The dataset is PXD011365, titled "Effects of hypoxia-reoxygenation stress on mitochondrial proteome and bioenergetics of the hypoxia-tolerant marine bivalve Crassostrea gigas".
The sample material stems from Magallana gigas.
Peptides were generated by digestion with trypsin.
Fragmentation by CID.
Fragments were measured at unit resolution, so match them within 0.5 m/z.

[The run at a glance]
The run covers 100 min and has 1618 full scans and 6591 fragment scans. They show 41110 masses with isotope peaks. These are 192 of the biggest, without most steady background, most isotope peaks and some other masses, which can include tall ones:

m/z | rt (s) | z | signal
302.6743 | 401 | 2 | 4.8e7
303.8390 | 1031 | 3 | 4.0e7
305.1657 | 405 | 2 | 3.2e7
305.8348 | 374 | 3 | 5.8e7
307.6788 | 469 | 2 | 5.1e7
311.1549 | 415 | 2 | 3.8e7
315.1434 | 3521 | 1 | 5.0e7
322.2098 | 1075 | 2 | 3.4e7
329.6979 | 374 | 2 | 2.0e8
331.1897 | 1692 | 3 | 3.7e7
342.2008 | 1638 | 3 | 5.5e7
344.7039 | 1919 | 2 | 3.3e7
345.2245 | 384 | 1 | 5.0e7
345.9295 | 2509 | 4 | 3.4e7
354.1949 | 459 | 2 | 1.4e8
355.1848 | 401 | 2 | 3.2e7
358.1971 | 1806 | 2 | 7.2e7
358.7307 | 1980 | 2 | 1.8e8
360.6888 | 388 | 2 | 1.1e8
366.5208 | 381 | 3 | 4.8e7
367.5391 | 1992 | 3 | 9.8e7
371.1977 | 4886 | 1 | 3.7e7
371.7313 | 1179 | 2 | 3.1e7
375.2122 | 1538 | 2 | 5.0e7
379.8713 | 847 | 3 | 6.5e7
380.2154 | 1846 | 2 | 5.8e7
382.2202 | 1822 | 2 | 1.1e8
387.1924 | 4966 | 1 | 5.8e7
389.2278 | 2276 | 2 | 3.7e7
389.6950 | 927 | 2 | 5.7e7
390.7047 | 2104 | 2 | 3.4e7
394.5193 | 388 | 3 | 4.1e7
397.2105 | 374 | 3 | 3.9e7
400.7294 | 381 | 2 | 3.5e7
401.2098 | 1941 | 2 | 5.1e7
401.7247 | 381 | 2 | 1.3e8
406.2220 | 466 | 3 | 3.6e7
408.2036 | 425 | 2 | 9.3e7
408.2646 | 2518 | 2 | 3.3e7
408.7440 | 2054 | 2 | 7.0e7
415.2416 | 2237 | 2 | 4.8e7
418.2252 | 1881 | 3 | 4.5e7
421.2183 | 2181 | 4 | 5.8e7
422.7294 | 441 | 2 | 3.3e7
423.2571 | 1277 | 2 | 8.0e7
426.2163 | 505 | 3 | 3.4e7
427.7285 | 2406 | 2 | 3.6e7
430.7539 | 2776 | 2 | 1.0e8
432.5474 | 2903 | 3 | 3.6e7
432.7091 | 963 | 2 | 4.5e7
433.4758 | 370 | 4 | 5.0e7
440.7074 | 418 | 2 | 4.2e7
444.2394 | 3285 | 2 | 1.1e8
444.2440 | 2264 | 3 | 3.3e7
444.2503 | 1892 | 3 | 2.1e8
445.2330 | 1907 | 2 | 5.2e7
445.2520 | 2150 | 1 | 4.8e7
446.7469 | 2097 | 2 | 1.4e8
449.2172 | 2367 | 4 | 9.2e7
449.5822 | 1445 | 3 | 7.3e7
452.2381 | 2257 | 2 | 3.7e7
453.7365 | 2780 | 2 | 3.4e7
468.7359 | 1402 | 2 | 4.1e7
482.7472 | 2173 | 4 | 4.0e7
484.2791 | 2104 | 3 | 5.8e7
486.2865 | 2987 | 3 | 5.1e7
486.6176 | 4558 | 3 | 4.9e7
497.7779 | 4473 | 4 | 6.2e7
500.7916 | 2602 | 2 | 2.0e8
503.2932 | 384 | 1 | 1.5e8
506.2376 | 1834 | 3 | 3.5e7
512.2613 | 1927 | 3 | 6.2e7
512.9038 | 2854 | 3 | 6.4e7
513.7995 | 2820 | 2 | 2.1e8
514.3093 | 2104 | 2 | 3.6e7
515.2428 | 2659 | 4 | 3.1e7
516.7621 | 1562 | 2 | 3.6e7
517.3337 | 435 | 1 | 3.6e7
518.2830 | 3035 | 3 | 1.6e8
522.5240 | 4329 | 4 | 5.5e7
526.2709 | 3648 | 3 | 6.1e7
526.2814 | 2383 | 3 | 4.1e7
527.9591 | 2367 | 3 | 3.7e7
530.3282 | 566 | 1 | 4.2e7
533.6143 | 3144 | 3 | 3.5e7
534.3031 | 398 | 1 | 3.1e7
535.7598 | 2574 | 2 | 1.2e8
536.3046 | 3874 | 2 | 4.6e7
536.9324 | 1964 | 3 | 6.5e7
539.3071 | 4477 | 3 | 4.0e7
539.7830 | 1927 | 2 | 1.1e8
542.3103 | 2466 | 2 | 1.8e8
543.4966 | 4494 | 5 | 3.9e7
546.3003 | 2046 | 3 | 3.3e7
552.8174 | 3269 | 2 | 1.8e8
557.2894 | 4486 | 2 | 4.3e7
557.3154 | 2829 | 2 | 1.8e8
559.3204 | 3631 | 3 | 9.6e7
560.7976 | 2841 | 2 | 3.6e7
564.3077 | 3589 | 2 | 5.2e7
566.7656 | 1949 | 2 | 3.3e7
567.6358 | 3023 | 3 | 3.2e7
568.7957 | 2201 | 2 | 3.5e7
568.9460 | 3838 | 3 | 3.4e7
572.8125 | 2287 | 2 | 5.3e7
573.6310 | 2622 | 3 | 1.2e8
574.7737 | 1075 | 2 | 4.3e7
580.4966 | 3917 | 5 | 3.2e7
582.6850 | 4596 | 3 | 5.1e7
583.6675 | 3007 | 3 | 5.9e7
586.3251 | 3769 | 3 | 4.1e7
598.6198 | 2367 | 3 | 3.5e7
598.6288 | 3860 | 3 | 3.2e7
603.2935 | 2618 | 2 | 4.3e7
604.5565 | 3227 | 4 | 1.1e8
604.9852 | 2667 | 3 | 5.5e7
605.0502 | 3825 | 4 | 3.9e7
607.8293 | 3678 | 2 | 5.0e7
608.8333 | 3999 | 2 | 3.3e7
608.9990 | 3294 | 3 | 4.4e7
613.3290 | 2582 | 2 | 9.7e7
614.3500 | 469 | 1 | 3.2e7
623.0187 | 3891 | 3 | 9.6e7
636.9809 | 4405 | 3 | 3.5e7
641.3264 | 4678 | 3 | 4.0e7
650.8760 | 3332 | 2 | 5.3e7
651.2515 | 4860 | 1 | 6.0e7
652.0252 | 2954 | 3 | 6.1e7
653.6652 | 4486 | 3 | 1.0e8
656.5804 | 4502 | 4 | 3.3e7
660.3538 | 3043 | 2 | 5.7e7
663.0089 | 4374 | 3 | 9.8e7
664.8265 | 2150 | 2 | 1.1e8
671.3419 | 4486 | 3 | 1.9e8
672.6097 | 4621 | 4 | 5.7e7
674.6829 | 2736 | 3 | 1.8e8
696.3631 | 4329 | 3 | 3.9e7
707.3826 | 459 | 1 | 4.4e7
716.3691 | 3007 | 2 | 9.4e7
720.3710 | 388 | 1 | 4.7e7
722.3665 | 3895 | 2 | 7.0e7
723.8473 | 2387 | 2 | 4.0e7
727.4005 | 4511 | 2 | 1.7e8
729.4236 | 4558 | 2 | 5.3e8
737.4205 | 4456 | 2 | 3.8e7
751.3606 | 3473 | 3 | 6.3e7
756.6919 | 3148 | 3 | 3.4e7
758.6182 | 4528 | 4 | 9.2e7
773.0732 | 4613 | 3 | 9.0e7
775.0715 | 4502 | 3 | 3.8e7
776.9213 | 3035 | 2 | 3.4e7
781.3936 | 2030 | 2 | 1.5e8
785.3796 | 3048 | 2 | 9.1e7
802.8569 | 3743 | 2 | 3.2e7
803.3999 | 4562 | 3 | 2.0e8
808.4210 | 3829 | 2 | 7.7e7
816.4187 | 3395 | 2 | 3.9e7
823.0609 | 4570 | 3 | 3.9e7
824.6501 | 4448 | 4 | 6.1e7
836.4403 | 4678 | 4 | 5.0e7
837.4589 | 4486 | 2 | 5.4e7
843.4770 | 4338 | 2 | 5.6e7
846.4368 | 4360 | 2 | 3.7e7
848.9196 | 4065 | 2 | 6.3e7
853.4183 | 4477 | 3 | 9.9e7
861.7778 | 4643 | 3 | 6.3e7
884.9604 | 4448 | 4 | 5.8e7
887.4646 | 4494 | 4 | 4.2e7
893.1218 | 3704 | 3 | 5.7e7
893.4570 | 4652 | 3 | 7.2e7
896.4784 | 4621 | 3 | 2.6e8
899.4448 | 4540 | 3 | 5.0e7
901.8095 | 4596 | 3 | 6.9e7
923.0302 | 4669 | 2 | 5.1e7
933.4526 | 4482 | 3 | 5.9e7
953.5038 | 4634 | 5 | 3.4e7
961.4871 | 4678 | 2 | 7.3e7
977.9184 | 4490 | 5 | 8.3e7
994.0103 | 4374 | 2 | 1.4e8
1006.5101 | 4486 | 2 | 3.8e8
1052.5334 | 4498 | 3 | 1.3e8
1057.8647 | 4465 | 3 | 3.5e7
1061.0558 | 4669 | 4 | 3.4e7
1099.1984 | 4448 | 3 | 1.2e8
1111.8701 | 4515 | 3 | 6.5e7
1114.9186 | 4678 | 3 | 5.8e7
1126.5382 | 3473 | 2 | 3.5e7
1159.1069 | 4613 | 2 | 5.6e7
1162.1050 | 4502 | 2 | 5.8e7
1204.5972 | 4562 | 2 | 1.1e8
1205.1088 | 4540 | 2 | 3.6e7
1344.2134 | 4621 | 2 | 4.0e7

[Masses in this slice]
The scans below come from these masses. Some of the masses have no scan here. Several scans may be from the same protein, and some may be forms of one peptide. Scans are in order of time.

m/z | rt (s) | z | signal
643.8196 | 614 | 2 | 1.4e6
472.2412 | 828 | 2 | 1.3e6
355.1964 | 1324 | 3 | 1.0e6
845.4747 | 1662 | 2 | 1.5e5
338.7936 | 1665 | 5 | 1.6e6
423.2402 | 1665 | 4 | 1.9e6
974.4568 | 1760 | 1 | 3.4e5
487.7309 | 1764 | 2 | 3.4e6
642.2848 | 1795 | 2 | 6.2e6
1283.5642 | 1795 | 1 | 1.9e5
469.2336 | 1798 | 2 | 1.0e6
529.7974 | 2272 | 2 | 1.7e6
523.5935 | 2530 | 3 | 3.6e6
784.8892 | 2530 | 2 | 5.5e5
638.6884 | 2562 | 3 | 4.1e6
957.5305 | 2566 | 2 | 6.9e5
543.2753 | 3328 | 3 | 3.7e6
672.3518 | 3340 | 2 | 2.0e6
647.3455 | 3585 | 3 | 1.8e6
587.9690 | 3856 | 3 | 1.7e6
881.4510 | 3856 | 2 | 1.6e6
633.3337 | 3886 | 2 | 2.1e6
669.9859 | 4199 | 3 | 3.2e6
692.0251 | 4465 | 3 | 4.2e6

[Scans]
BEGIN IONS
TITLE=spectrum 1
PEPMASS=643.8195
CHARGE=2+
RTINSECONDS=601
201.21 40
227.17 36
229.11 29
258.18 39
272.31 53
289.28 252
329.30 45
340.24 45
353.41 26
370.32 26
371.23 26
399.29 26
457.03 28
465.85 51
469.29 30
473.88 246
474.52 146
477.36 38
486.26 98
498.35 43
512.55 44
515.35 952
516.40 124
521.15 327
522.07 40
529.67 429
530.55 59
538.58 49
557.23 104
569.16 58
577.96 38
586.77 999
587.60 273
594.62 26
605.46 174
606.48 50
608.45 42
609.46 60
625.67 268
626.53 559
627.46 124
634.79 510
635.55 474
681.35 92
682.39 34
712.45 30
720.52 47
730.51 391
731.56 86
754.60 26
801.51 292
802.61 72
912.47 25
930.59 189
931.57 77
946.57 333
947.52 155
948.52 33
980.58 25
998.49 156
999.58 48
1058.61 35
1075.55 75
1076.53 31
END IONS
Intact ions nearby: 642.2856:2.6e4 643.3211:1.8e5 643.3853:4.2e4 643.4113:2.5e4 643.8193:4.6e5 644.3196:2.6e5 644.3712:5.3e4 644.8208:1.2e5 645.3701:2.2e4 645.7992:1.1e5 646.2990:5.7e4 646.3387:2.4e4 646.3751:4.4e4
What each peak is:
289.28 y2 +NR
515.35 y4 +PE
730.51 y6 +SK
801.51 y7 +A
930.59 y8 +E
465.85 y8++
1058.61 y9 +Q
529.67 y9++
586.77 y10++ +L
229.11 b2 +DL
486.26 b4 +QE
998.49 b9
272.31 y2-NH3
498.35 y4-NH3
712.45 y6-H2O
912.47 y8-H2O
340.24 b3-NH3
469.29 b4-NH3
754.60 b7-H2O
980.58 b9-H2O
201.21 a2
329.30 a3
634.79 parent-H2O++
516.40 y4 13C
731.56 y6 13C
802.61 y7 13C
931.57 y8 13C
999.58 b9 13C
Sequence: DLQEASKPENR (99%)

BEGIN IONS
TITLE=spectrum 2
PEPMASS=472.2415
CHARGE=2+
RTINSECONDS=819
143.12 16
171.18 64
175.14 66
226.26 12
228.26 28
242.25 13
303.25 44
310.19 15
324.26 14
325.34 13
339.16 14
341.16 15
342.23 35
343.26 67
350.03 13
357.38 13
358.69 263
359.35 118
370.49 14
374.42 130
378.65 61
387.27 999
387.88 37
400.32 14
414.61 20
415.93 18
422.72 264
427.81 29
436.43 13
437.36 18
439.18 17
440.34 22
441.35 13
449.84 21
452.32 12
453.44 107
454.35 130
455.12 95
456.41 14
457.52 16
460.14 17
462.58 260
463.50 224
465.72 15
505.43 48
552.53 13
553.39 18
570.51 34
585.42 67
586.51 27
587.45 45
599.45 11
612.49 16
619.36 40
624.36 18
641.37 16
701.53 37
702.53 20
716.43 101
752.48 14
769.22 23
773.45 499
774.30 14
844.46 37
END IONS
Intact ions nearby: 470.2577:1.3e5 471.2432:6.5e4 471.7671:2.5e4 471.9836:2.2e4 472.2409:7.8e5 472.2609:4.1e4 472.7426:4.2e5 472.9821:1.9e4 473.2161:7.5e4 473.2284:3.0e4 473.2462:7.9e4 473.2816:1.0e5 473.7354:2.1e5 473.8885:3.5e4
What each peak is:
175.14 y1 +R
303.25 y2 +Q
374.42 y3 +A
505.43 y4 +M
619.36 y5 +N
716.43 y6 +P
358.69 y6++
773.45 y7 +G
387.27 y7++
844.46 y8 +A
422.72 y8++
171.18 b2 +VA
228.26 b3 +G
774.30 y7 13C
Sequence: VAGPNMAQR (99%)

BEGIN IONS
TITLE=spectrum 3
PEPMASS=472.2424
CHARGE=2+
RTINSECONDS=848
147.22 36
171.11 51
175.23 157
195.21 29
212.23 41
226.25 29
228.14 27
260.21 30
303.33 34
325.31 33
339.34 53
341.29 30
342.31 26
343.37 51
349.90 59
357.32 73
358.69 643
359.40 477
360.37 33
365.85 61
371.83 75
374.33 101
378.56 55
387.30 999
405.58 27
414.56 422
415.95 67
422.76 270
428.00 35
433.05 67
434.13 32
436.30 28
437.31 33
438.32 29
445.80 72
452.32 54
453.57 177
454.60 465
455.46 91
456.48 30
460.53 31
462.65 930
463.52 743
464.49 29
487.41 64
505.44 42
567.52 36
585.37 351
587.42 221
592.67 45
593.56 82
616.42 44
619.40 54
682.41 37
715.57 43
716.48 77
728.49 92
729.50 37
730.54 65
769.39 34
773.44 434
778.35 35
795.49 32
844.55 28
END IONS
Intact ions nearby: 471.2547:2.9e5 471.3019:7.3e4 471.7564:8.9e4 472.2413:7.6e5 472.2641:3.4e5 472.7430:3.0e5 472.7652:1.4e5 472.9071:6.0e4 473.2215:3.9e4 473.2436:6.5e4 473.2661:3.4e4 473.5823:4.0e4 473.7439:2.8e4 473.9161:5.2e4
Same precursor as scan 2 and at about the same time. The peaks in common include scan 2's y4, y5, y6, y6++, y7, y7++, y8 and y8++.
What each peak is:
175.23 y1 +R
303.33 y2 +Q
374.33 y3 +A
505.44 y4 +M
619.40 y5 +N
716.48 y6 +P
358.69 y6++
773.44 y7 +G
387.30 y7++
844.55 y8 +A
422.76 y8++
171.11 b2 +VA
228.14 b3 +G
325.31 b4 +P
769.39 b8
357.32 y3-NH3
Sequence: VAGPNMAQR (99%)

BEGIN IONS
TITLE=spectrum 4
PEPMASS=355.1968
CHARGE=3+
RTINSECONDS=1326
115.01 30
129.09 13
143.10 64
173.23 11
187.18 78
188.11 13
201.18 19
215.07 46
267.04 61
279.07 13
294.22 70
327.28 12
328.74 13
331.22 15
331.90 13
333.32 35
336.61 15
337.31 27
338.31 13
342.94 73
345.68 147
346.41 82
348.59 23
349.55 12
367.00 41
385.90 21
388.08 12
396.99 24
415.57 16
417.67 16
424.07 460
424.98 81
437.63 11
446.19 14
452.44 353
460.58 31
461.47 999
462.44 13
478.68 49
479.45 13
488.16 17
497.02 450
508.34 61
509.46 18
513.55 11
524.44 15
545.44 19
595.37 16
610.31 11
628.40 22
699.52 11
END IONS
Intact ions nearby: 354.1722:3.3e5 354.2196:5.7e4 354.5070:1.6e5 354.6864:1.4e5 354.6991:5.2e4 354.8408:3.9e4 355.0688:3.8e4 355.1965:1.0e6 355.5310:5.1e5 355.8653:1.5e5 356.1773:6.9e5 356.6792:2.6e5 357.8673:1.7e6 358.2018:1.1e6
What each peak is:
294.22 y2 +FK
396.99 y6++
461.47 y7++ +E
497.02 y8++ +A
143.10 b2 +AA
385.90 b7++
452.44 y7-H2O++
115.01 a2
Sequence: AAEQLKEFK (95%)

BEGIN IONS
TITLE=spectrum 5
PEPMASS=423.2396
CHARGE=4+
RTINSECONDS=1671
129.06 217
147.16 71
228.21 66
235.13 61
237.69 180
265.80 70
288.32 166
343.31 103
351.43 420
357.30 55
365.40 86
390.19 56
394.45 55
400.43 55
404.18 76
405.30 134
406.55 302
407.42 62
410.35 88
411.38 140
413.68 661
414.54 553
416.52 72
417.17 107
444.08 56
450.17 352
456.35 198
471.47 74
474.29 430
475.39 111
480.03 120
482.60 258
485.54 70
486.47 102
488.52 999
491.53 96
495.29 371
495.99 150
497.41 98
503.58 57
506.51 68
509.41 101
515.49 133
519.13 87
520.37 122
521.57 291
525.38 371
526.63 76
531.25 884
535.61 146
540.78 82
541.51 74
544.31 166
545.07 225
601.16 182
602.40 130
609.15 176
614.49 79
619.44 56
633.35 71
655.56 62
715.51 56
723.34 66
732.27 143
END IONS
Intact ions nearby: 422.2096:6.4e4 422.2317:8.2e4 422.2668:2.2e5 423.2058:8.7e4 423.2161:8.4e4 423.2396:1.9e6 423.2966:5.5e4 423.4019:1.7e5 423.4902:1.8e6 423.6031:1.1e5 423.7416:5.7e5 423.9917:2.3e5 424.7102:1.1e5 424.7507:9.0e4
What each peak is:
147.16 y1 +K
474.29 y4 +PTE
237.69 y4++
351.43 y6++ +VK
480.03 y8++ +KE
544.31 y9++ +E
601.16 y10++ +I
450.17 y11+++ +F
488.52 y12+++ +D
531.25 y13+++ +K
228.21 b2 +VK
343.31 b3 +D
495.29 b8++
545.07 b9++ +V
609.15 b10++ +K
406.55 b10+++
515.49 b13+++ +PTE
129.06 y1-H2O
486.47 b8-H2O++
732.27 b6 or y12++
475.39 y4 13C
Sequence: VKDFIEKEVKPTEK (99%)

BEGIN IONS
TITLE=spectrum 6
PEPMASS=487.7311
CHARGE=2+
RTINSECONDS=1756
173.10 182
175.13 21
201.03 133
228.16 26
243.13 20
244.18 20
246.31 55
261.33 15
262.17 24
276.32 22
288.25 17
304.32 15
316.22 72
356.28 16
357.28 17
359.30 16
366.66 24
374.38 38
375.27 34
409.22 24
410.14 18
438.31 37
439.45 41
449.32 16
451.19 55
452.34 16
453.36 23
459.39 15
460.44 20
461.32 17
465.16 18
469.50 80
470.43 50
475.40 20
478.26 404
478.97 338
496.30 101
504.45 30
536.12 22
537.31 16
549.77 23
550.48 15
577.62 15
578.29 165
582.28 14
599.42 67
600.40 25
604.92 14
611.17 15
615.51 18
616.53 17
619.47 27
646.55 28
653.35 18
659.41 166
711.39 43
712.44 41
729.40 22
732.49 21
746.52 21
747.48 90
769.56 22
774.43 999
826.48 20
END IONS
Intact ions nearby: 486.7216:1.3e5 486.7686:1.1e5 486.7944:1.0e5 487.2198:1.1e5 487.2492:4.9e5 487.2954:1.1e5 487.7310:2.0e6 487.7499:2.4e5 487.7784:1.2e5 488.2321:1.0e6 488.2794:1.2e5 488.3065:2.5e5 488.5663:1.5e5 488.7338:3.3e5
What each peak is:
175.13 y1 +R
276.32 y2 +T
496.30 y4 +GY
659.41 y5 +Y
774.43 y6 +D
201.03 b2 +SI
316.22 b3 +D
173.10 a2
478.97 parent-H2O++
Sequence: SIDYGYTR (99%)

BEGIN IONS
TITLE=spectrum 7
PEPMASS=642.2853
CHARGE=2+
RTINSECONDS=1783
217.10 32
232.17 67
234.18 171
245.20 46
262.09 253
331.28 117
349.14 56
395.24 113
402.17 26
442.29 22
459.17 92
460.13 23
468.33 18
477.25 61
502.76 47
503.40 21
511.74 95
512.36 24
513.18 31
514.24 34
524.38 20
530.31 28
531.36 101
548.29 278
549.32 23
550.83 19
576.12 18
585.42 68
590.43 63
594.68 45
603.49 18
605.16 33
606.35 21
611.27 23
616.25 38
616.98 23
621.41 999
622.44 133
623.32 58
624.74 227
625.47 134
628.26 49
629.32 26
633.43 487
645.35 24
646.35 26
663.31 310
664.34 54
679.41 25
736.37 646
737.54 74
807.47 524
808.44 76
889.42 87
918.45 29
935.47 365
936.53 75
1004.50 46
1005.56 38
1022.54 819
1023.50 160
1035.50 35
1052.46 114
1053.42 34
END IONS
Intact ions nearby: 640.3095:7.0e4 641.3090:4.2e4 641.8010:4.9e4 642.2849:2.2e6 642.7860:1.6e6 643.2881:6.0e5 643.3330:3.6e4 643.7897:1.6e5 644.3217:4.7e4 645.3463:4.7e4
What each peak is:
232.17 y2 +GR
395.24 y3 +Y
524.38 y4 +E
621.41 y5 +P
736.37 y6 +D
807.47 y7 +A
935.47 y8 +Q
1022.54 y9 +S
511.74 y9++
585.42 y10++ +F
262.09 b2 +NF
349.14 b3 +S
477.25 b4 +Q
548.29 b5 +A
663.31 b6 +D
889.42 b8 +PE
1052.46 b9 +Y
918.45 y8-NH3
1004.50 y9-H2O
245.20 b2-NH3
331.28 b3-H2O
459.17 b4-H2O
530.31 b5-H2O
531.36 b5-NH3
645.35 b6-H2O
646.35 b6-NH3
1035.50 b9-NH3
234.18 a2
633.43 parent-H2O++
549.32 b5 13C
622.44 y5 13C
664.34 b6 13C
737.54 y6 13C
808.44 y7 13C
936.53 y8 13C
1023.50 y9 13C
1053.42 b9 13C
Sequence: NFSQADPEYGR (99%)

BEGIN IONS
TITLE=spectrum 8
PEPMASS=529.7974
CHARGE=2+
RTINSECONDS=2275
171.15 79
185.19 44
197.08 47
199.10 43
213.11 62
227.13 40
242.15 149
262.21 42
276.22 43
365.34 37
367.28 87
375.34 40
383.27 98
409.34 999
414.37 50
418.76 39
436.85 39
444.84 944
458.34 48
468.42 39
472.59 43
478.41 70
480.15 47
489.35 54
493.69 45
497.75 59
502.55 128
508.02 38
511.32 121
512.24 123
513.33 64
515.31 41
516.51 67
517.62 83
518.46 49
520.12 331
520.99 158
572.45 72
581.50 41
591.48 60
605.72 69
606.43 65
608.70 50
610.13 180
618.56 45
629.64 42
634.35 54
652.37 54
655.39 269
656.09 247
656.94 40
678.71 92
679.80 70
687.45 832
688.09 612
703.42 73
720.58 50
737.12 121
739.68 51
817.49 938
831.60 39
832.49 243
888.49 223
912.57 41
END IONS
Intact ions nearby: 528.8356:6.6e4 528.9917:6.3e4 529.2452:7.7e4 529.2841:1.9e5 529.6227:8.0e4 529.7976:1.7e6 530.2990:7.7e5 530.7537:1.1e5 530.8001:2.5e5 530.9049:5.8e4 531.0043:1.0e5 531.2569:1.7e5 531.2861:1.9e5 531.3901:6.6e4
What each peak is:
478.41 y4
591.48 y5 +I
817.49 y7 +PE
409.34 y7++
888.49 y8 +A
444.84 y8++
171.15 b2 +VA
242.15 b3 +A
468.42 b5 +PE
581.50 b6 +I
652.37 b7 +A
912.57 b9 +M(ox)I
703.42 y6-NH3
634.35 b7-H2O
Sequence: VAAPEIAM(ox)IK (99%)

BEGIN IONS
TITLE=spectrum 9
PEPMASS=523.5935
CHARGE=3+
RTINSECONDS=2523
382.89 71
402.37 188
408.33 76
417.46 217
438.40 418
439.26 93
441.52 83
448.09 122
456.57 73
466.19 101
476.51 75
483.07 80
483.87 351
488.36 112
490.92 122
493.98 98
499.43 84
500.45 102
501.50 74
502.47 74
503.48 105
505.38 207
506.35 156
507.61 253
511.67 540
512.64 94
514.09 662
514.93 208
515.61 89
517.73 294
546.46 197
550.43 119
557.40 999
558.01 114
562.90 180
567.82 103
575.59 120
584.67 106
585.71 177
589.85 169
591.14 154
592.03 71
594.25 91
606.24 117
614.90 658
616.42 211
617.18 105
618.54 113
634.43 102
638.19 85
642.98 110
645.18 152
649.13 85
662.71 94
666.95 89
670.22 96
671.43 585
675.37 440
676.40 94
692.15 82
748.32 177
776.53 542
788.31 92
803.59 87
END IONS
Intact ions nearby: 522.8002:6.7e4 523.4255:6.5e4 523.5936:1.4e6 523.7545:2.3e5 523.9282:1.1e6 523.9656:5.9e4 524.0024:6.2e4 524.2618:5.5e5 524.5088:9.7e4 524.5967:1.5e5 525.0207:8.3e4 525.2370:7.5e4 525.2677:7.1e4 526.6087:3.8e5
What each peak is:
417.46 y3 +QNR
546.46 y4 +E
675.37 y5 +E
803.59 y6 +K
402.37 y6++
483.87 y7++ +Y
557.40 y8++ +F
614.90 y9++ +D
671.43 y10++ +I
456.57 b4
438.40 b4-H2O
448.09 b7++ or y10+++
439.26 b4-H2O 13C
676.40 y5 13C
Sequence: QVIDFYKEEQNR (99%)

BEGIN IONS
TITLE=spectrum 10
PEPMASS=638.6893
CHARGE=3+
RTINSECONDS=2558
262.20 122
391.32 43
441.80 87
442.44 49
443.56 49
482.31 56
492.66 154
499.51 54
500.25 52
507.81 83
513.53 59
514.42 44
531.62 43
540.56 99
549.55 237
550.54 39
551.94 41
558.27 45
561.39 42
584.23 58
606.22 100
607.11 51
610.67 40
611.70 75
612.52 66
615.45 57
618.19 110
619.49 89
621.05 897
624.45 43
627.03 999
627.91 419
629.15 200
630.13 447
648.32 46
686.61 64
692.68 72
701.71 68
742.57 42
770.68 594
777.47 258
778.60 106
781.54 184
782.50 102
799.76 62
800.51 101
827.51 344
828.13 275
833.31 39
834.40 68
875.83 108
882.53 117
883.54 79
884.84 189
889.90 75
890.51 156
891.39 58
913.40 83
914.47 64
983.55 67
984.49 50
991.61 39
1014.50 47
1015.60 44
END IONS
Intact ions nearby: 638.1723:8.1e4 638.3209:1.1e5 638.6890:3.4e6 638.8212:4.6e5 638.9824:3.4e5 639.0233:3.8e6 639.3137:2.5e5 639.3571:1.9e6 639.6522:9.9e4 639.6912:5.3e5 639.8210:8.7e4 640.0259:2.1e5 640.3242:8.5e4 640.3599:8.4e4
What each peak is:
513.53 y5
584.23 y6 +A
742.57 y8 +TG
800.51 b7
913.40 b8 +L
1014.50 b9 +T
507.81 b9++
828.13 b17++
884.84 b18++ +L
882.53 y10-H2O
441.80 y10-H2O++
883.54 y10-H2O 13C
Sequence: TQVKEDVLTTGTGAPVGLK (99%)

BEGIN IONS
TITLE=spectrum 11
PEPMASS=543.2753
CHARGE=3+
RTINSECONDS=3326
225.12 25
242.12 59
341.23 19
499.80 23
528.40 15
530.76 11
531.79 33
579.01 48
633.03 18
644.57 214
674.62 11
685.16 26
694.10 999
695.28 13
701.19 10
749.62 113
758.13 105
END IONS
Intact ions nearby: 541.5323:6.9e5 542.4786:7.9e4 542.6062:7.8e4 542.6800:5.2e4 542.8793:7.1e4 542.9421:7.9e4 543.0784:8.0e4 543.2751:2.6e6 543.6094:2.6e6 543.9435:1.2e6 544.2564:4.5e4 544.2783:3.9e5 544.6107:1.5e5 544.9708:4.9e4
What each peak is:
579.01 y9++
644.57 y10++ +M
694.10 y11++ +V
758.13 y12++ +Q
242.12 b2 +IQ
341.23 b3 +V
749.62 y12-NH3++
225.12 b2-NH3
Sequence: IQVMTFEEAEKFR (90%)

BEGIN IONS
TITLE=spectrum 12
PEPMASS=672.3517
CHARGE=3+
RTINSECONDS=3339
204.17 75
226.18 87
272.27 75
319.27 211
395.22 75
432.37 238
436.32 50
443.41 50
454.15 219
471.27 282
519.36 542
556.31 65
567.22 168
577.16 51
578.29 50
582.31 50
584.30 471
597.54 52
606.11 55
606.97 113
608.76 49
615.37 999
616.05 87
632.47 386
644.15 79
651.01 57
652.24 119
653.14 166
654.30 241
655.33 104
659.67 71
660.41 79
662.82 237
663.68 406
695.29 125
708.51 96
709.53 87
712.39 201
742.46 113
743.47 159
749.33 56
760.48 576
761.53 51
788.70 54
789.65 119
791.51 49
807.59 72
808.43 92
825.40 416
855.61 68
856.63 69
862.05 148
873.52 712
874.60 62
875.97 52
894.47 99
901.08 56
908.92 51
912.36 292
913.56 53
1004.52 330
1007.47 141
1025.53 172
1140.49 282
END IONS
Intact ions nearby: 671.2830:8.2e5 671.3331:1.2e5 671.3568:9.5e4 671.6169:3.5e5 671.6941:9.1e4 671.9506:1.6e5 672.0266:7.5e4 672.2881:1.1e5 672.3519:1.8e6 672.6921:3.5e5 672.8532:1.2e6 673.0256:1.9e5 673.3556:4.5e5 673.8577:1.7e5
What each peak is: none
Sequence: unknown

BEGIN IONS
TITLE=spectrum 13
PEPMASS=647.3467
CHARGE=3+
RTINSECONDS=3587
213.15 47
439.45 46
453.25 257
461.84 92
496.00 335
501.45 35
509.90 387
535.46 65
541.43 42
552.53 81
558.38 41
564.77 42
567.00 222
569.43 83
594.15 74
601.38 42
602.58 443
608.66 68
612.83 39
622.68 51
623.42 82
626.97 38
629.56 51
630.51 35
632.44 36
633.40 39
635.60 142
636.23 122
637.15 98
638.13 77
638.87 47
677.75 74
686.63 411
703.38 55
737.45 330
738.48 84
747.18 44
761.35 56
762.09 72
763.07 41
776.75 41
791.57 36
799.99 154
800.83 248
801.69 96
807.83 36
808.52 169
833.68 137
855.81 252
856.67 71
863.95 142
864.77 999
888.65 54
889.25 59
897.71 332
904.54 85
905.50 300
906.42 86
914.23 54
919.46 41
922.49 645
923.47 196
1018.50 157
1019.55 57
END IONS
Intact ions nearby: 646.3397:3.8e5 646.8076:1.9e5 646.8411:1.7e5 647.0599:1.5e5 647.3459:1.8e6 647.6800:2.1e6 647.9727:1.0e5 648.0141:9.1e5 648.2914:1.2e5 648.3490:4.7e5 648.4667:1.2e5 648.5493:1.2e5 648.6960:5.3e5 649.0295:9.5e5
What each peak is:
535.46 y4
737.45 y6 +SD
808.52 y7 +A
922.49 y8 +N
461.84 y8++
686.63 y13++
496.00 y14+++ +I
799.99 y15++ +N
864.77 y16++ +E
914.23 y17++ +V
213.15 b2 +LV
569.43 b5 +ENI
453.25 b9++
509.90 b10++ +I
567.00 b11++ +N
602.58 b12++ +A
703.38 b14++ +SD
833.68 b16++ +FL
897.71 b17++ +Q
632.44 y5-H2O
633.40 y5-NH3
904.54 y8-H2O
623.42 b6-NH3
905.50 b9 or y8-NH3
1018.50 b10 or y9-NH3
738.48 y6 13C
923.47 y8 13C
Sequence: LVENIAGHAINASDFLQK (99%)

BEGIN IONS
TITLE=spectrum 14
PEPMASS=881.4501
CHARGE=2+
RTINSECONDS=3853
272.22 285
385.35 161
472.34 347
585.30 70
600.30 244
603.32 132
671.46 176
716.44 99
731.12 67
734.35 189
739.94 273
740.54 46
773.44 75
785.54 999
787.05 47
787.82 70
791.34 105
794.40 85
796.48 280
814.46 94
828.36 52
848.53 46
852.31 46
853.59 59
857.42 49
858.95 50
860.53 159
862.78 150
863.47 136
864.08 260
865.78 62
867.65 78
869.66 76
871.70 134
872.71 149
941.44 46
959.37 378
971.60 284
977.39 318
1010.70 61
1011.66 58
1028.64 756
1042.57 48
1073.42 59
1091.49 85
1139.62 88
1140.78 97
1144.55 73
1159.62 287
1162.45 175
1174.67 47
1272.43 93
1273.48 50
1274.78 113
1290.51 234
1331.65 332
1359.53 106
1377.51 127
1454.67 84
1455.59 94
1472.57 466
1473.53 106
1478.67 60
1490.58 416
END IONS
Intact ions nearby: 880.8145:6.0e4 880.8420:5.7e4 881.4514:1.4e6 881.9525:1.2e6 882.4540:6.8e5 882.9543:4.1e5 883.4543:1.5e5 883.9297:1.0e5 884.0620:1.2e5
What each peak is:
272.22 y2 +PR
385.35 y3 +L
472.34 y4 +S
600.30 y5 +Q
671.46 y6 +A
785.54 y7 +N
971.60 y9 +SV
1028.64 y10 +G
1159.62 y11 +M
1274.78 y12 +D
1331.65 y13 +G
1478.67 y14 +F
739.94 y14++
796.48 y15++ +L
603.32 b6
734.35 b7 +M
791.34 b8 +G
977.39 b10 +SV
1091.49 b11 +N
1162.45 b12 +A
1290.51 b13 +Q
1377.51 b14 +S
1490.58 b15 +L
867.65 y8-NH3
1010.70 y10-H2O
585.30 b6-H2O
716.44 b7-H2O
773.44 b8-H2O
860.53 b9-H2O
959.37 b10-H2O
1073.42 b11-H2O
1144.55 b12-H2O
1359.53 b14-H2O
872.71 parent-H2O++
Sequence: VALFGDMGSVNAQSLPR (99%)

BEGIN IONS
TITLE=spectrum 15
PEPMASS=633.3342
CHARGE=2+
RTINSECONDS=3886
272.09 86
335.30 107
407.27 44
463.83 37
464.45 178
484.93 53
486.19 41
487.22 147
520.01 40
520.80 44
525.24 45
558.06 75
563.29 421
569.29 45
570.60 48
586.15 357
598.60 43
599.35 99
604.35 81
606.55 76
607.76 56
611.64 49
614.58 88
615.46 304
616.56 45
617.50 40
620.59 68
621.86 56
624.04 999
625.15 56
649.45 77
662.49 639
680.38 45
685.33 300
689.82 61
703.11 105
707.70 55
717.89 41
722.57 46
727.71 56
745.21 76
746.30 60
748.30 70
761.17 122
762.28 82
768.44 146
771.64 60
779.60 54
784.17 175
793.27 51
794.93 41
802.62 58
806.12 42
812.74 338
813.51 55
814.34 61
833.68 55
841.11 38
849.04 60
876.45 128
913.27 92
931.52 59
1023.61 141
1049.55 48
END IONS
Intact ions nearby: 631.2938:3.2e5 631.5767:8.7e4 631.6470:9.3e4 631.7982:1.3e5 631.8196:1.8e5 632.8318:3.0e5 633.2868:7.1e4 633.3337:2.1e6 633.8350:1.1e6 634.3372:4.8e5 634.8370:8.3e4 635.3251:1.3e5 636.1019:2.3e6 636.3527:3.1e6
What each peak is:
335.30 y3 +STK
464.45 y4 +E
563.29 y5 +V
662.49 y6 +V
876.45 y8 +DV
1023.61 y9 +F
604.35 b5
802.62 b7 +VV
931.52 b8 +E
487.22 b4-H2O
685.33 b6-H2O
624.04 parent-H2O++
Sequence: ELFDVVVESTK (99%)

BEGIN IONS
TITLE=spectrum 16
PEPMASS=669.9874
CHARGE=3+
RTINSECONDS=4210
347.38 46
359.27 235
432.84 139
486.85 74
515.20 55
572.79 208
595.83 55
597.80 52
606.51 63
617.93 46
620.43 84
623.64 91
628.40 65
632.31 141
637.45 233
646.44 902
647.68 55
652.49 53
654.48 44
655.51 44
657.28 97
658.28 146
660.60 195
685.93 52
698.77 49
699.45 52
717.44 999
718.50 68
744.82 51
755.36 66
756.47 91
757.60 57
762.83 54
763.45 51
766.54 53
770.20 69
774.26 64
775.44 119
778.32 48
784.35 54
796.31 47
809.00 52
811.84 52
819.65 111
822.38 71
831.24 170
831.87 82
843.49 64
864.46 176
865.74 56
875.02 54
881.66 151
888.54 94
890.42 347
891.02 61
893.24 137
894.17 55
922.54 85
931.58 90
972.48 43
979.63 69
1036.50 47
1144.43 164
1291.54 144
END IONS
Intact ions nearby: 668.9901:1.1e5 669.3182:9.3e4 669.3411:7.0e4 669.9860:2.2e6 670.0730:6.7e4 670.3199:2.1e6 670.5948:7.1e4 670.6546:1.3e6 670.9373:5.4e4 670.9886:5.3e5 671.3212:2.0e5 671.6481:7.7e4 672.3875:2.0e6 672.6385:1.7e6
What each peak is:
347.38 y3 +SLK
620.43 y5 +SW
717.44 y6 +P
359.27 y6++
864.46 y7 +F
432.84 y7++
979.63 y8 +D
1036.50 y9 +G
809.00 y14++
890.42 y15++ +Y
756.47 b6
843.49 b7 +S
972.48 b8 +E
486.85 b8++
1144.43 b10 +GD
572.79 b10++
1291.54 b11 +F
646.44 b11++
831.24 b14++ +PSW
875.02 b15++ +S
931.58 b16++ +L
699.45 y6-H2O
881.66 y15-H2O++
637.45 b11-H2O++
922.54 b16-H2O++
718.50 y6 13C
757.60 b6 13C
Sequence: DLYNHISEGDFPSWSLK (99%)

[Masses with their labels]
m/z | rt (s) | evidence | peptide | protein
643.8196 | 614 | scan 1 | DLQEASKPENR | Purple acid phosphatase (A0A8W8I1E7)
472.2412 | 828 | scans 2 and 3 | VAGPNMAQR | Acyl-CoA dehydrogenase family member 10 (K1PQB4)
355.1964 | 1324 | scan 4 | AAEQLKEFK | Catalase (K1PNZ5)
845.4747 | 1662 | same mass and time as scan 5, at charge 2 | VKDFIEKEVKPTEK | Acyl-CoA dehydrogenase family member 10 (K1PQB4)
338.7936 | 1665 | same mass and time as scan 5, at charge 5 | VKDFIEKEVKPTEK | Acyl-CoA dehydrogenase family member 10 (K1PQB4)
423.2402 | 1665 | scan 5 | VKDFIEKEVKPTEK | Acyl-CoA dehydrogenase family member 10 (K1PQB4)
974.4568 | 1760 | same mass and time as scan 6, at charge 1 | SIDYGYTR | Purple acid phosphatase (A0A8W8I1E7)
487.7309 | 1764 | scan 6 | SIDYGYTR | Purple acid phosphatase (A0A8W8I1E7)
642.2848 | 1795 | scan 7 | NFSQADPEYGR | Catalase (K1PNZ5)
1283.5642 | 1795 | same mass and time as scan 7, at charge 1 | NFSQADPEYGR | Catalase (K1PNZ5)
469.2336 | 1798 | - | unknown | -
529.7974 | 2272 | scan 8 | VAAPEIAM(ox)IK | Acyl-CoA dehydrogenase family member 10 (K1PQB4)
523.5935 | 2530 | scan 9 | QVIDFYKEEQNR | Acyl-CoA dehydrogenase family member 10 (K1PQB4)
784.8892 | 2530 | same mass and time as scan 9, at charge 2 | QVIDFYKEEQNR | Acyl-CoA dehydrogenase family member 10 (K1PQB4)
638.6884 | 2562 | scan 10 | TQVKEDVLTTGTGAPVGLK | Catalase (K1PNZ5)
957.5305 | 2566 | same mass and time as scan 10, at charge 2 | TQVKEDVLTTGTGAPVGLK | Catalase (K1PNZ5)
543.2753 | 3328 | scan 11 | IQVMTFEEAEKFR | Catalase (K1PNZ5)
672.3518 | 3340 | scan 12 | unknown | -
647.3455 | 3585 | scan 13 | LVENIAGHAINASDFLQK | Catalase (K1PNZ5)
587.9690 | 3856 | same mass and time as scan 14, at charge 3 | VALFGDMGSVNAQSLPR | Purple acid phosphatase (A0A8W8I1E7)
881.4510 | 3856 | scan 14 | VALFGDMGSVNAQSLPR | Purple acid phosphatase (A0A8W8I1E7)
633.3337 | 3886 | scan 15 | ELFDVVVESTK | Acyl-CoA dehydrogenase family member 10 (K1PQB4)
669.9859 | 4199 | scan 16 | DLYNHISEGDFPSWSLK | Catalase (K1PNZ5)
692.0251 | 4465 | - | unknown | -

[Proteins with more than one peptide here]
- Scans 1, 6 and 14: 3 peptides of Purple acid phosphatase (A0A8W8I1E7, Magallana gigas). These scans cover residues 128-144, 261-271 and 389-396 of its 433 residues.
- Scans 2, 3, 5, 8, 9 and 15: 5 peptides of Acyl-CoA dehydrogenase family member 10 (CGI_10016329, K1PQB4, Magallana gigas). These scans cover residues 139-149, 671-696 and 990-1008 of its 1098 residues.
- Scans 4, 7, 10, 11, 13 and 16: 6 peptides of Catalase (CGI_10003355, K1PNZ5, Magallana gigas). These scans cover residues 7-15, 17-35, 261-290, 456-473 and 478-488 of its 511 residues.